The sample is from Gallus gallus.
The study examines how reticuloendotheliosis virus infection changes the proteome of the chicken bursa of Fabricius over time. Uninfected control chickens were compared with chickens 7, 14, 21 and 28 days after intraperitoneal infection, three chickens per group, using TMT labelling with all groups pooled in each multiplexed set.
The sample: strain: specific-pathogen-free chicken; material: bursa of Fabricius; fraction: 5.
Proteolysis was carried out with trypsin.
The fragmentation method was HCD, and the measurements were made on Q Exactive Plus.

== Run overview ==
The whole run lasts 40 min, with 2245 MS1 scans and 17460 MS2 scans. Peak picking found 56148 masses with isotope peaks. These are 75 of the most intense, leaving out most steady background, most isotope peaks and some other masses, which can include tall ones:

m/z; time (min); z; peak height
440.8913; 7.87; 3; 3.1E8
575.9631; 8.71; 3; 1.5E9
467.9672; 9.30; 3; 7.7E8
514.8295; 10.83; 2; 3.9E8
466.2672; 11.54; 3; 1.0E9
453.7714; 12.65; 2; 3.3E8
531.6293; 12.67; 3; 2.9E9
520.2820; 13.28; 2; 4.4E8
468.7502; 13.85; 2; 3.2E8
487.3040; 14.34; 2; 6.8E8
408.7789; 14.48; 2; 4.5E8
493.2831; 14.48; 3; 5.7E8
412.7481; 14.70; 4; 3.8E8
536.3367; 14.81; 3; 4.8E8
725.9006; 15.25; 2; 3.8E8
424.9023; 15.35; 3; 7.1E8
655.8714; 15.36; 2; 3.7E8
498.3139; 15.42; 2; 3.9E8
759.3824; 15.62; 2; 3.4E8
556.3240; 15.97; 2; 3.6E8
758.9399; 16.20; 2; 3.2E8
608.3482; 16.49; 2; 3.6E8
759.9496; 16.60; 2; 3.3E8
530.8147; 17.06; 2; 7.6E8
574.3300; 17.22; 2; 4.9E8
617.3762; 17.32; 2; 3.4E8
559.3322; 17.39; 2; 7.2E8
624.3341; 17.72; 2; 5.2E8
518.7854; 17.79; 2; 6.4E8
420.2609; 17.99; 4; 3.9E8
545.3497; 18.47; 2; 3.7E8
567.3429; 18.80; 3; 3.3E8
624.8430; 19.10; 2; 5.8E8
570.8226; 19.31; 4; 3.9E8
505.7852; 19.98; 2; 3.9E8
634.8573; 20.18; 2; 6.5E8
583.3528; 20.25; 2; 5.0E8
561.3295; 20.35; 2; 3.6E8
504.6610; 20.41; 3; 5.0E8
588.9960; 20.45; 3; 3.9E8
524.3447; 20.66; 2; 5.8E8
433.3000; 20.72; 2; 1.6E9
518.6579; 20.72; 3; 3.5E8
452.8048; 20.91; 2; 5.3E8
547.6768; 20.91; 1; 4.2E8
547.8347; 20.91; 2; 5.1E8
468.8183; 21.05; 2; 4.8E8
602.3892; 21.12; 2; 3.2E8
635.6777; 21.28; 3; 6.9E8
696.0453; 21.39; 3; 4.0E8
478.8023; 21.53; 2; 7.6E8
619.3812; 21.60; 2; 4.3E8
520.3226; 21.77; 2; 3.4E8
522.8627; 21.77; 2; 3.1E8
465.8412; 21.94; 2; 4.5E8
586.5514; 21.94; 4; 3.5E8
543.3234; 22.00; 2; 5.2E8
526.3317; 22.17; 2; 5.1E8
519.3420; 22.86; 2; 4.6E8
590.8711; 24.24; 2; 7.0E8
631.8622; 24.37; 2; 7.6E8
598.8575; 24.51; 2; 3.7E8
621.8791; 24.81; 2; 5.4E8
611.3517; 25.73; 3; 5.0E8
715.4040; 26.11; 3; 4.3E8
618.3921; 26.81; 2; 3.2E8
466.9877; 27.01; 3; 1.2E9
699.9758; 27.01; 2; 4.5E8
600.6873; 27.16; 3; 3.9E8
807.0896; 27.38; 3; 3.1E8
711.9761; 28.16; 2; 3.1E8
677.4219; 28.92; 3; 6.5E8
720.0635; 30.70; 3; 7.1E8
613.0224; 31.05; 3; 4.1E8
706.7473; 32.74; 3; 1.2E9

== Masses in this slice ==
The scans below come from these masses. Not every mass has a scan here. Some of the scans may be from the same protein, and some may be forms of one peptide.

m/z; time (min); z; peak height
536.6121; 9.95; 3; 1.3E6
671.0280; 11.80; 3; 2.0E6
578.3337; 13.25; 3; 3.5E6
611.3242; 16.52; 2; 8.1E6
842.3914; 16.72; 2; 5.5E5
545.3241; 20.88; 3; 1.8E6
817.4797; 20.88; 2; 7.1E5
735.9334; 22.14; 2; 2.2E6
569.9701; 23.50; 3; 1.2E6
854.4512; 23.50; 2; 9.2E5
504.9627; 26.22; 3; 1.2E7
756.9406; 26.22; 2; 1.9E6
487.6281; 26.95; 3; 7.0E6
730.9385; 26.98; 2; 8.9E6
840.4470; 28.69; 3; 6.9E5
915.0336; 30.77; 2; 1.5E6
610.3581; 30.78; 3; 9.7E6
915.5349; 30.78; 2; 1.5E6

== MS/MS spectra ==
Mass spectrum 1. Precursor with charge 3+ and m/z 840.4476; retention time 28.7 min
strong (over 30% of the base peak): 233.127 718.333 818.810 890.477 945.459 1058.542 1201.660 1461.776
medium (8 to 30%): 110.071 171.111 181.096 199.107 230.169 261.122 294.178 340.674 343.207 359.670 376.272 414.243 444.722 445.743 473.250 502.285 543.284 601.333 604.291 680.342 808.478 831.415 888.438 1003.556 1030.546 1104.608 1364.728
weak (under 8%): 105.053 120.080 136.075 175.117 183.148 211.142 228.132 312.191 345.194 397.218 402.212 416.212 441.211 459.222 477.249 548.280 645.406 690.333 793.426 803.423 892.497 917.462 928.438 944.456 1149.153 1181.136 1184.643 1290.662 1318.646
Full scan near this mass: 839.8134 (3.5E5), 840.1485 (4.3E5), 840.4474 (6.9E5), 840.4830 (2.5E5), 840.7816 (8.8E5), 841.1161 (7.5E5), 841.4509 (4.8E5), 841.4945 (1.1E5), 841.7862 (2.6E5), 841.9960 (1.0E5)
Likeliest peptide: (+229.16)-DQMNIGGLPYPTLPLHEAPAR
Match confidence: 0.99
Interpreted peaks: immonium H = 110.071, immonium Y = 136.075, internal-IG = 171.111, y1 = 175.117, internal-PT-H2O = 181.096, internal-LP-CO = 183.148, internal-PT = 199.107, internal-LP = 211.142, internal-NI = 228.132, tag ion = 230.169, internal-PY-CO = 233.127, internal-PY = 261.122, internal-PTL-H2O = 294.178, internal-PTL = 312.191, y6 2+ = 340.674, y3 = 343.207, b1 = 345.194, y7 2+ = 397.218, y4 = 414.243, y8 2+ = 445.743, internal-PYPT = 459.222, b2 = 473.250, y9 2+ = 502.285, y5 = 543.284, internal-PLHEA = 548.280, y11 2+ = 601.333, b3 = 604.291, y6 = 680.342, b4 = 718.333, y7 = 793.426, a5 = 803.423, b5 = 831.415, b6 = 888.438, y8 = 890.477, y17-H2O 2+ = 892.497, a7 = 917.462, b7-NH3 = 928.438, b7 = 945.459, y9 = 1003.556, a8 = 1030.546, b8 = 1058.542, y10 = 1104.608, y11-NH3 = 1184.643, y11 = 1201.660, a10 = 1290.662, b10 = 1318.646, y12 = 1364.728, y13 = 1461.776

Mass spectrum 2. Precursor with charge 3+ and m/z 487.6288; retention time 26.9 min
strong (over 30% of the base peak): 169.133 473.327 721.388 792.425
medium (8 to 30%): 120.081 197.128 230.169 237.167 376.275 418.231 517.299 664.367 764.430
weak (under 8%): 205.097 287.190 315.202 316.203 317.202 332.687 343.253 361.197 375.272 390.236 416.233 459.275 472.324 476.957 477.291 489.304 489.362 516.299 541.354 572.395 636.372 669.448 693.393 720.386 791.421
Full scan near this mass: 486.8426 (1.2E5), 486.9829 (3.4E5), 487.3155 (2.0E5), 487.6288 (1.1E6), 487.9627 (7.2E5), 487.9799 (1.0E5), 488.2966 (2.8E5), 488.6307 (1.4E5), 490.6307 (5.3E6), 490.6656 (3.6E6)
Likeliest peptide: (+229.16)-GMVFGAPVPK(+229.16)
Match confidence: 0.99
Interpreted peaks: immonium F = 120.081, internal-PV-CO = 169.133, internal-PV = 197.128, internal-FG = 205.097, tag ion = 230.169, y2 2+ = 237.167, b1 = 287.190, y1 = 376.275, a2 = 390.236, b2 = 418.231, y2 = 473.327, a3 = 489.304, b3 = 517.299, y3 = 572.395, a4 = 636.372, b4 = 664.367, y4 = 669.448, a5 = 693.393, b5 = 721.388, a6 = 764.430, b6 = 792.425

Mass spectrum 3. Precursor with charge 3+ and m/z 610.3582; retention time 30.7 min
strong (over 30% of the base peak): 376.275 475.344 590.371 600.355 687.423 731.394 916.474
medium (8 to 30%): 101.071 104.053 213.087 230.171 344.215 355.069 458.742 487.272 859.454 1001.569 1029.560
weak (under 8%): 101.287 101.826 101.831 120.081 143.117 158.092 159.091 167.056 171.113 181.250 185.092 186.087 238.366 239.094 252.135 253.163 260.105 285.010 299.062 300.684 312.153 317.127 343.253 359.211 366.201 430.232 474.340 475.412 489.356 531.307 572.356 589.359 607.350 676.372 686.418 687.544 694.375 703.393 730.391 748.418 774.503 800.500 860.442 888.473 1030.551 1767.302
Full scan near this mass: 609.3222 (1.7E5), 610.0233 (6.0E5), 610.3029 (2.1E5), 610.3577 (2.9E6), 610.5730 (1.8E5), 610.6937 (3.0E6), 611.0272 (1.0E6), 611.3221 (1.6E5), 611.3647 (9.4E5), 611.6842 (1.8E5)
Likeliest peptide: (+229.16)-EQLMQGLLPDVK(+229.16)
Match confidence: 0.99
Interpreted peaks: immonium Q = 101.071, immonium M = 104.053, internal-GL-CO = 143.117, internal-QG-CO = 158.092, internal-GL = 171.113, internal-PD-CO = 185.092, internal-QG = 186.087, internal-PD = 213.087, tag ion = 230.171, internal-MQ = 260.105, internal-PDV = 312.153, internal-MQG = 317.127, y4 2+ = 344.215, b1 = 359.211, y1 = 376.275, y2 = 475.344, b2 = 487.272, a3 = 572.356, y3 = 590.371, b3 = 600.355, y4 = 687.423, b4 = 731.394, y5 = 800.500, b5 = 859.454, b6 = 916.474, a7 = 1001.569, b7 = 1029.560

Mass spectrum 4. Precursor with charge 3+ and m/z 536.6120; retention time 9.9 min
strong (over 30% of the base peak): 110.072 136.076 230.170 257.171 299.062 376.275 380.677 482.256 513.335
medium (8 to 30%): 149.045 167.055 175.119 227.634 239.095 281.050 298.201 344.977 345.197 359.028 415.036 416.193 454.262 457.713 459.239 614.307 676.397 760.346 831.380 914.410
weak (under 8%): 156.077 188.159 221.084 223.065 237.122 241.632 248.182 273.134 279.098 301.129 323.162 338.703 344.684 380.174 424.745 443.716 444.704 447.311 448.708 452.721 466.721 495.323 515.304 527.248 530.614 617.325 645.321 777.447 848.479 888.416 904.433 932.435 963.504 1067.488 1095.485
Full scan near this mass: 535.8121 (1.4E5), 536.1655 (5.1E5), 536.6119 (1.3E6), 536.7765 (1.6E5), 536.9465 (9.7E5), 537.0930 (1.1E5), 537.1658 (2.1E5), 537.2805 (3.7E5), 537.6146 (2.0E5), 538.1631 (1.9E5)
Likeliest peptide: (+229.16)-DHYDATYHK(+229.16)
Match confidence: 0.99
Interpreted peaks: immonium H = 110.072, immonium Y = 136.076, tag ion = 230.170, b2 2+ = 241.632, y2 2+ = 257.171, internal-HY-CO = 273.134, internal-YD = 279.098, internal-HY = 301.129, b3 2+ = 323.162, y3 2+ = 338.703, b1 = 345.197, y1 = 376.275, b4 2+ = 380.677, b5 2+ = 416.193, y5 2+ = 424.745, a2 = 454.262, b6-H2O 2+ = 457.713, b6 2+ = 466.721, b2 = 482.256, y2-H2O = 495.323, y2 = 513.335, parent-H2O 3+ = 530.614, a3 = 617.325, b3 = 645.321, y3 = 676.397, b4 = 760.346, y4 = 777.447, b5 = 831.380, y5 = 848.479, a6 = 904.433, b6-H2O = 914.410, b6 = 932.435, y6 = 963.504, b7 = 1095.485

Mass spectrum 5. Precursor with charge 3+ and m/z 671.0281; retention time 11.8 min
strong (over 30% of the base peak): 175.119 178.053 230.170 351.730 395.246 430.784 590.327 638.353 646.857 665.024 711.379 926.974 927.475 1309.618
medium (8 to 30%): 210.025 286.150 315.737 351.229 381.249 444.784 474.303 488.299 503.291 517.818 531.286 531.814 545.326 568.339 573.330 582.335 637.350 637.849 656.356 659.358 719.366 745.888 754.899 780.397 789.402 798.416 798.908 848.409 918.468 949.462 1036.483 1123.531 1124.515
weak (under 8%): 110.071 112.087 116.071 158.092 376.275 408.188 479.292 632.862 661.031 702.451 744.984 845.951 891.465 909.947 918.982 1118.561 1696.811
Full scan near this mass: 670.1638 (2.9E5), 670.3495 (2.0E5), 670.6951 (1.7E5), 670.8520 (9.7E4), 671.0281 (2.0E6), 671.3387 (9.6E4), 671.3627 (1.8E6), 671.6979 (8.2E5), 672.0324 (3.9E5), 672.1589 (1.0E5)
Likeliest peptide: (+229.16)-K(+229.16)DSVSSTEESSLQR
Match confidence: 0.99
Interpreted peaks: immonium R-NH3 = 112.087, y1-NH3 = 158.092, y1 = 175.119, tag ion = 230.170, y2-NH3 = 286.150, b2 2+ = 351.730, b3 2+ = 395.246, b4 2+ = 444.784, b5-H2O 2+ = 479.292, b5 2+ = 488.299, y4 = 503.291, b6 2+ = 531.814, b7-H2O 2+ = 573.330, b7 2+ = 582.335, y5 = 590.327, b8-H2O 2+ = 637.849, b8-NH3 2+ = 638.353, b8 2+ = 646.857, parent-H2O 3+ = 665.024, b2 = 702.451, b9 2+ = 711.379, y6 = 719.366, b10-H2O 2+ = 745.888, b10 2+ = 754.899, b11-H2O 2+ = 789.402, b11 2+ = 798.416, b12-H2O 2+ = 845.951, y7 = 848.409, b13 2+ = 918.982, y8 = 949.462, y9 = 1036.483, y10 = 1123.531, y12 = 1309.618

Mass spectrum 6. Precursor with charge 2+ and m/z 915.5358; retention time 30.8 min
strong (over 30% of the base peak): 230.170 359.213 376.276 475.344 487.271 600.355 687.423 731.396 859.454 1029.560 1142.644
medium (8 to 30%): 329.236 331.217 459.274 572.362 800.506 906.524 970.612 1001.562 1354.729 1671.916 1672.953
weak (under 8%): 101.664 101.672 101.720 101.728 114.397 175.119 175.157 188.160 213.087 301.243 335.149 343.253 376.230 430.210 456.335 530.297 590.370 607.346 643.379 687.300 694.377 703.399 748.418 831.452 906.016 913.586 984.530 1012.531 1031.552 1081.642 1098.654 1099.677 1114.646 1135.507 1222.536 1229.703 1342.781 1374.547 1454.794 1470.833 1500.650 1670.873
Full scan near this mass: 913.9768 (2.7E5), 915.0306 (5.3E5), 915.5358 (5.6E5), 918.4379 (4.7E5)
Likeliest peptide: (+229.16)-EQLMQGLLPDVK(+229.16) picked at isotope +1
Match confidence: 0.99
Interpreted peaks: internal-PD = 213.087, tag ion = 230.170, a1 = 331.217, b1 = 359.213, y1 = 376.276, internal-LMQG = 430.210, a2 = 459.274, y2 = 475.344, b2 = 487.271, a3 = 572.362, y3 = 590.370, b3 = 600.355, y4 = 687.423, a4 = 703.399, b4 = 731.396, y5 = 800.506, b5 = 859.454, parent-NH3 2+ = 906.524, y6 = 913.586, y7 = 970.612, a7 = 1001.562, b7-NH3 = 1012.531, b7 = 1029.560, y8-NH3 = 1081.642, a8 = 1114.646, b8 = 1142.644, y9 = 1229.703, b10 = 1354.729

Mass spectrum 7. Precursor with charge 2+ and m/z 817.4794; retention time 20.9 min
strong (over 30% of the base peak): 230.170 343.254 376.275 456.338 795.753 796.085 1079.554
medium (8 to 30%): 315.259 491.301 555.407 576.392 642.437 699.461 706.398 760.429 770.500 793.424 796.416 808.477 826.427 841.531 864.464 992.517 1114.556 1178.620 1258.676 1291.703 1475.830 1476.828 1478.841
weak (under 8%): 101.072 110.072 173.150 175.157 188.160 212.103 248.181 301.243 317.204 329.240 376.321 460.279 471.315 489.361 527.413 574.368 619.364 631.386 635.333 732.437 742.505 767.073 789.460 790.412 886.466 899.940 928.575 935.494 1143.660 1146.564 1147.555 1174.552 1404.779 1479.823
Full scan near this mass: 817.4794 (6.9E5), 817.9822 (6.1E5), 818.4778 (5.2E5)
Likeliest peptide: (+229.16)-LLVSGAASSQDK(+229.16)
Match confidence: 0.99
Interpreted peaks: immonium Q = 101.072, tag ion = 230.170, a1 = 315.259, b1 = 343.254, y1 = 376.275, b2 = 456.338, y2 = 491.301, a3 = 527.413, b3 = 555.407, y3 = 619.364, b4 = 642.437, b5 = 699.461, y4 = 706.398, a6 = 742.505, b6 = 770.500, y5 = 793.424, parent-H2O 2+ = 808.477, b7 = 841.531, y6 = 864.464, b8 = 928.575, y7 = 935.494, y8 = 992.517, y9 = 1079.554, b10 = 1143.660, y10 = 1178.620, b11 = 1258.676, y11 = 1291.703

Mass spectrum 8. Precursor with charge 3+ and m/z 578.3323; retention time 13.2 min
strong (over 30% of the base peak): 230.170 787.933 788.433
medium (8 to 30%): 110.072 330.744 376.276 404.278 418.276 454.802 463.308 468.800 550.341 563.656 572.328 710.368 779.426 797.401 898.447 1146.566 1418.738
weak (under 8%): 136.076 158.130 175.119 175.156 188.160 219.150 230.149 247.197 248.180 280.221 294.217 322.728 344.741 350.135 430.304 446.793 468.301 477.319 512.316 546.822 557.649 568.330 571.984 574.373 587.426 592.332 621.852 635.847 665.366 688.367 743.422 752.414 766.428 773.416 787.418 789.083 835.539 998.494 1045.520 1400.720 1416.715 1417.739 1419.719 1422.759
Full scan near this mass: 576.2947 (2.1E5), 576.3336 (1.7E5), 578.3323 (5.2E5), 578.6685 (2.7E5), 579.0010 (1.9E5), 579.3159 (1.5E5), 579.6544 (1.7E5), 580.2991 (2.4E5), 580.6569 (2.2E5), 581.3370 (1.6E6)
Likeliest peptide: (+229.16)-K(+229.16)TFTSC(+57.02)SSK(+229.16)
Match confidence: 0.99
Interpreted peaks: tag ion = 230.170, b1 2+ = 294.217, b2 2+ = 344.741, y1 = 376.276, b3 2+ = 418.276, y2 = 463.308, b4 2+ = 468.800, b5 2+ = 512.316, y3 = 550.341, parent-H2O 3+ = 572.328, b1 = 587.426, b6 2+ = 592.332, b7 2+ = 635.847, y4 = 710.368, y5 = 797.401, b3 = 835.539, y6 = 898.447, y7 = 1045.520, y8 = 1146.566

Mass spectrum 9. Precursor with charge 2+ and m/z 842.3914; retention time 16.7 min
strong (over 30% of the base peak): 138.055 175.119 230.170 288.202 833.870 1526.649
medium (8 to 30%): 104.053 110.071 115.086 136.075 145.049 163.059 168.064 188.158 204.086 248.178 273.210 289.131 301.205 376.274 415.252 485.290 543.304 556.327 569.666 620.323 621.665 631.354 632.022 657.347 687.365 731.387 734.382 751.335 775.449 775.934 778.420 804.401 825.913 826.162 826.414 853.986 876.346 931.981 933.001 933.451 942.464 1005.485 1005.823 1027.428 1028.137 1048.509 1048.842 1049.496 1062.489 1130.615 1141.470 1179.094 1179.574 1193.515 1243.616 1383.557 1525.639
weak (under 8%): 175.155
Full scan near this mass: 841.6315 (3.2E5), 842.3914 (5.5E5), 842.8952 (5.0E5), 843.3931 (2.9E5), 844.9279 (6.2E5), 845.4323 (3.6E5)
Likeliest peptide: (+229.16)-ANQNFEEMQGMR
Match confidence: 0.85
Lower-ranked matches: something else (0.15)
Interpreted peaks: immonium M = 104.053, y1 = 175.119, tag ion = 230.170, a1 = 273.210, y2-NH3 = 289.131, b1 = 301.205, b2 = 415.252, b3 = 543.304, b4 = 657.347, y6 = 751.335, b5 = 804.401, parent-NH3 2+ = 833.870, b6 = 933.451, y8 = 1027.428, b7 = 1062.489, y9 = 1141.470, b8 = 1193.515, y11 = 1383.557

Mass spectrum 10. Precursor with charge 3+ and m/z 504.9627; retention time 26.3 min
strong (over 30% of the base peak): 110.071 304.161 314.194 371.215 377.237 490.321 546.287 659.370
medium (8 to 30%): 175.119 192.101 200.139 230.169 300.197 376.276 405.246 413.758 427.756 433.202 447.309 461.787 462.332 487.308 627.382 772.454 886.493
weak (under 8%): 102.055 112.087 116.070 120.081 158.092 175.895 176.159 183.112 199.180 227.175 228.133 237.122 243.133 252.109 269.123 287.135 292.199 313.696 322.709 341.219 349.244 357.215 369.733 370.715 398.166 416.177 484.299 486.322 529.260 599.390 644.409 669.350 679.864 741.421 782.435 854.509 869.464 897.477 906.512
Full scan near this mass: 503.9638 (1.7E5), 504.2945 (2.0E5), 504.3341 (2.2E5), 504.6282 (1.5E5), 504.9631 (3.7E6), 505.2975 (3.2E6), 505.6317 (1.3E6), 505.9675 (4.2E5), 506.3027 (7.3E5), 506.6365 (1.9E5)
Likeliest peptide: (+229.16)-FLHNLILEER
Match confidence: 0.99
Interpreted peaks: immonium E = 102.055, immonium H = 110.071, immonium R-NH3 = 112.087, immonium F = 120.081, y1-NH3 = 158.092, y1 = 175.119, internal-LI-CO = 199.180, internal-NL-CO = 200.139, internal-LI = 227.175, internal-NL = 228.133, tag ion = 230.169, internal-LE = 243.133, internal-HN = 252.109, y2-NH3 = 287.135, y2 = 304.161, b3 2+ = 314.194, internal-NLI = 341.219, a1 = 349.244, b4 2+ = 371.215, b1 = 377.237, y3-NH3 = 416.177, b5 2+ = 427.756, y3 = 433.202, b6 2+ = 484.299, b2 = 490.321, y4-NH3 = 529.260, y4 = 546.287, a3 = 599.390, b3 = 627.382, y5 = 659.370, b4 = 741.421, y6 = 772.454, b5 = 854.509, y7-NH3 = 869.464, y7 = 886.493

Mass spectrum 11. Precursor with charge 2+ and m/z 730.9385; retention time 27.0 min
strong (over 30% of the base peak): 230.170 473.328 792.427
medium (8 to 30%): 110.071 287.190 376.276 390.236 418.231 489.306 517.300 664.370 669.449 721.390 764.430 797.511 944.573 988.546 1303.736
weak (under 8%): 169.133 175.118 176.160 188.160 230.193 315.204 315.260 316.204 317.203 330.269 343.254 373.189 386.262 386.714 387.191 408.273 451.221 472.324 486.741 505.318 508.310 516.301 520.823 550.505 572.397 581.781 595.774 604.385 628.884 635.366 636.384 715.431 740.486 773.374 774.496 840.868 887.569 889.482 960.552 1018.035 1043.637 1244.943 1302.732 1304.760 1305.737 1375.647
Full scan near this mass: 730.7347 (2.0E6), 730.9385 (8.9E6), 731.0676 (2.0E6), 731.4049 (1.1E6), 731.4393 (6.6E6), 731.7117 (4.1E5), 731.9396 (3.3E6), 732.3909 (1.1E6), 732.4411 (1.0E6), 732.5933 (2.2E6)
Same neutral mass as scan 2, in a different charge state and at about the same time. Recurring here: scan 2's b3, b4, b5, b6, y1, y2, y3 and y4.
Likeliest peptide: (+229.16)-GMVFGAPVPK(+229.16)
Match confidence: 0.99
Interpreted peaks: tag ion = 230.170, b1 = 287.190, internal-FGAP = 373.189, y1 = 376.276, a2 = 390.236, b2 = 418.231, y2 = 473.328, a3 = 489.306, b3 = 517.300, y3 = 572.397, b4 = 664.370, y4 = 669.449, b5 = 721.390, y5 = 740.486, a6 = 764.430, b6 = 792.427, y6 = 797.511, b7 = 889.482, y7 = 944.573, a8 = 960.552, b8 = 988.546, y8 = 1043.637

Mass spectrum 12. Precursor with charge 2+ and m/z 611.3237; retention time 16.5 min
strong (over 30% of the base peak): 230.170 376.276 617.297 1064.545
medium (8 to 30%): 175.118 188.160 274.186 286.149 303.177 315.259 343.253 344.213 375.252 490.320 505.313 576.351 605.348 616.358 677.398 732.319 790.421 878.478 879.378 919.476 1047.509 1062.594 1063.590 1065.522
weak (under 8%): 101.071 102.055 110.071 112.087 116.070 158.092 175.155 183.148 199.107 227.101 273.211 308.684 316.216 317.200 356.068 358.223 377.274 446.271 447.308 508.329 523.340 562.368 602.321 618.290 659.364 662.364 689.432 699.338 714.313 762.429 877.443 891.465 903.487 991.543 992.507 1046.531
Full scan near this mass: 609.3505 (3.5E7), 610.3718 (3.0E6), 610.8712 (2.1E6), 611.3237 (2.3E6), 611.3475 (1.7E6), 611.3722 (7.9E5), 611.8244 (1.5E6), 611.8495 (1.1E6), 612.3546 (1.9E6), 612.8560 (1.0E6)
Likeliest peptide: (+229.16)-IFN(+0.98)GQEQR
Match confidence: 0.99
Interpreted peaks: immonium Q = 101.071, immonium E = 102.055, immonium R-NH3 = 112.087, y1-NH3 = 158.092, y1 = 175.118, tag ion = 230.170, y2-NH3 = 286.149, y2 = 303.177, a1 = 315.259, b1 = 343.253, b2 = 490.320, parent-H2O 2+ = 602.321, b3 = 605.348, y5 = 617.297, b4 = 662.364, y6-H2O = 714.313, y6 = 732.319, a5 = 762.429, b5 = 790.421, b6 = 919.476

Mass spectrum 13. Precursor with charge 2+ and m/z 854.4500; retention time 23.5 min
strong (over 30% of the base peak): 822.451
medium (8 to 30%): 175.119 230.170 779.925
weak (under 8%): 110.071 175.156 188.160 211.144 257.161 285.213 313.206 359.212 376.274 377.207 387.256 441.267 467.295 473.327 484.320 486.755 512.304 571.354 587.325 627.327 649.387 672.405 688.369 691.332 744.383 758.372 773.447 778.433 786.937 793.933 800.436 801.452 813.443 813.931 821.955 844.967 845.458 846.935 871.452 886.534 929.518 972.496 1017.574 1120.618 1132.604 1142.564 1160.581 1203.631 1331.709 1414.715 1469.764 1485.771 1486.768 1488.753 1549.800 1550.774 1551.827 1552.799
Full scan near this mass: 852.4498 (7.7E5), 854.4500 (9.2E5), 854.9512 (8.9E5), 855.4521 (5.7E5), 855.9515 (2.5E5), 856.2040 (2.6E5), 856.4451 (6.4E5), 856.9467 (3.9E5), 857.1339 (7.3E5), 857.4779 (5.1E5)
Likeliest peptide: (+229.16)-M(+15.99)QADMLTTSPLVR
Match confidence: 0.99
Interpreted peaks: y1 = 175.119, tag ion = 230.170, y2-NH3 = 257.161, b1 = 377.207, b2-CH4SO = 441.267, y4-NH3 = 467.295, y4 = 484.320, b3-CH4SO = 512.304, y5 = 571.354, b4-CH4SO = 627.327, y6 = 672.405, b4 = 691.332, b5-CH4SO = 758.372, y7 = 773.447, parent-CH4SO 2+ = 822.451, parent-H2O 2+ = 845.458, b6-CH4SO = 871.452, y8 = 886.534, b7-CH4SO = 972.496, y9 = 1017.574, y10 = 1132.604, b9-CH4SO = 1160.581, y11 = 1203.631, y12 = 1331.709

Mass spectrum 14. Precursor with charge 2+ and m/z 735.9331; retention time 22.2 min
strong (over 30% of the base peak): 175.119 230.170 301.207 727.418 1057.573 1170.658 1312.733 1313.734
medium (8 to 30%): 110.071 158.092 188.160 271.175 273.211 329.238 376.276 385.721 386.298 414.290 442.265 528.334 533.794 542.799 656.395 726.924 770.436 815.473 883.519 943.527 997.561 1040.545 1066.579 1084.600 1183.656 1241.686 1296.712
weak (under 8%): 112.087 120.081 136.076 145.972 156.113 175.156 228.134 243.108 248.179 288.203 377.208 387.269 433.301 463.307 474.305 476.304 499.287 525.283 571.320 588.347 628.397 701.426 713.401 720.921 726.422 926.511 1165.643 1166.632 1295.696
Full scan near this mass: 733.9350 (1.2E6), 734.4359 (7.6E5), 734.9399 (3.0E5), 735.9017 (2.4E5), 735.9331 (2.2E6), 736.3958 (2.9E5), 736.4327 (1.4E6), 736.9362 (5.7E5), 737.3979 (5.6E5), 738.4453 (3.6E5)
Likeliest peptide: (+229.16)-AINQNLNSVLR
Match confidence: 0.99
Interpreted peaks: immonium R-NH3 = 112.087, y1-NH3 = 158.092, y1 = 175.119, internal-IN = 228.134, tag ion = 230.170, internal-NQ = 243.108, y2-NH3 = 271.175, a1 = 273.211, y2 = 288.203, b1 = 301.207, a2 = 386.298, y3 = 387.269, b2 = 414.290, y4 = 474.305, b3 = 528.334, y5-NH3 = 571.320, y5 = 588.347, a4 = 628.397, b4 = 656.395, y6 = 701.426, parent-H2O 2+ = 726.924, parent-NH3 2+ = 727.418, b5 = 770.436, y7 = 815.473, b6 = 883.519, y8-NH3 = 926.511, y8 = 943.527, b7 = 997.561, y9-NH3 = 1040.545, y9 = 1057.573, b8-H2O = 1066.579, b8 = 1084.600, b9-H2O = 1165.643, b9-NH3 = 1166.632, y10 = 1170.658, b9 = 1183.656

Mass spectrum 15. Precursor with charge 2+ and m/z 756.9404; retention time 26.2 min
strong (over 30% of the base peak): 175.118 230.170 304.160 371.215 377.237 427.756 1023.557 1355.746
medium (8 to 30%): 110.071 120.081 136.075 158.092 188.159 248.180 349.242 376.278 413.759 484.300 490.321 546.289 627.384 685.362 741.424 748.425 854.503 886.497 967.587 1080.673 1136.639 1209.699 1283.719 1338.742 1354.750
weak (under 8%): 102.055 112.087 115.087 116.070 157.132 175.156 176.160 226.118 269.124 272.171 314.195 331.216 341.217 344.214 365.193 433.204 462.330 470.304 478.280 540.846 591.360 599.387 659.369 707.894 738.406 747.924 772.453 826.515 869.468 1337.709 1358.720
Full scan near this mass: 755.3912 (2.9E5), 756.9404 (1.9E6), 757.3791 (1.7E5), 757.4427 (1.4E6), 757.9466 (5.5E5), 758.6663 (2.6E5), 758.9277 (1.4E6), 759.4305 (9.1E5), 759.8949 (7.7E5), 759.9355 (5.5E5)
Same neutral mass as scan 10, at another charge and at about the same time. Recurring here: that scan's b6 2+, y1, y2, y3, y4, y5, y6 and y7.
Likeliest peptide: (+229.16)-FLHNLILEER
Match confidence: 0.99
Interpreted peaks: immonium E = 102.055, immonium H = 110.071, immonium R-NH3 = 112.087, immonium F = 120.081, y1-NH3 = 158.092, y1 = 175.118, tag ion = 230.170, y2 = 304.160, internal-NLI = 341.217, a1 = 349.242, internal-LHN = 365.193, b1 = 377.237, b5 2+ = 427.756, y3 = 433.204, a2 = 462.330, b6 2+ = 484.300, b2 = 490.321, b7 2+ = 540.846, y4 = 546.289, a3 = 599.387, b3 = 627.384, y5 = 659.369, b4 = 741.424, parent-H2O 2+ = 747.924, parent-NH3 2+ = 748.425, y6 = 772.453, a5 = 826.515, b5 = 854.503, y7-NH3 = 869.468, y7 = 886.497, b6 = 967.587, y8 = 1023.557, b7 = 1080.673, y9 = 1136.639, b8 = 1209.699, b9 = 1338.742

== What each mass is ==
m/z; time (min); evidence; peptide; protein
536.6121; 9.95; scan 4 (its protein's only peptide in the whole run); (+229.16)-DHYDATYHK(+229.16); ITGA6 (rests on one peptide)
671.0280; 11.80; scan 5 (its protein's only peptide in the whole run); (+229.16)-K(+229.16)DSVSSTEESSLQR; DCUN1D3 (rests on one peptide)
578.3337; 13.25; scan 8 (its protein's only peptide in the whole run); (+229.16)-K(+229.16)TFTSC(+57.02)SSK(+229.16); IL18 (rests on one peptide)
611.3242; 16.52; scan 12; (+229.16)-IFN(+0.98)GQEQR; SMCHD1
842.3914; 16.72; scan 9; (+229.16)-ANQNFEEMQGMR; KIDINS220
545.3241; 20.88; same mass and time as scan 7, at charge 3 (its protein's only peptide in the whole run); (+229.16)-LLVSGAASSQDK(+229.16); TLN2 (rests on one peptide)
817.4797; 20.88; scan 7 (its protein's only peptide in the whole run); (+229.16)-LLVSGAASSQDK(+229.16); TLN2 (rests on one peptide)
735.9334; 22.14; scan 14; (+229.16)-AINQNLNSVLR; KIDINS220
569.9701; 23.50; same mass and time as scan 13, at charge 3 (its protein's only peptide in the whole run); (+229.16)-M(+15.99)QADMLTTSPLVR; HMOX1 (rests on one peptide)
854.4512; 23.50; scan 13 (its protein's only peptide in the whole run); (+229.16)-M(+15.99)QADMLTTSPLVR; HMOX1 (rests on one peptide)
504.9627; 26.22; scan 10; (+229.16)-FLHNLILEER; SMCHD1
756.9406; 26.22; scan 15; (+229.16)-FLHNLILEER; SMCHD1
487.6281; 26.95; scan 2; (+229.16)-GMVFGAPVPK(+229.16); SMCHD1
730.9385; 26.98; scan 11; (+229.16)-GMVFGAPVPK(+229.16); SMCHD1
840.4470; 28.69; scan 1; (+229.16)-DQMNIGGLPYPTLPLHEAPAR; KIDINS220
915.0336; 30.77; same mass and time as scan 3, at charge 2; (+229.16)-EQLMQGLLPDVK(+229.16); SMCHD1
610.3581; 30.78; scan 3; (+229.16)-EQLMQGLLPDVK(+229.16); SMCHD1
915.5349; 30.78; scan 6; (+229.16)-EQLMQGLLPDVK(+229.16) picked at isotope +1; SMCHD1

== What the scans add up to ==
- Scans 1, 9 and 14: 3 peptides of Kinase D interacting substrate 220 (KIDINS220, A0A8V0XI80). These scans cover residues 815-825, 1071-1091 and 1718-1729 of its 1794 residues.
- Scans 2, 3, 6, 10, 11, 12 and 15: 4 peptides of Structural maintenance of chromosomes flexible hinge domain-containing protein 1 (SMCHD1, A0A8V0X257). These scans cover residues 302-311, 543-550, 1101-1112 and 1885-1894 of its 2031 residues.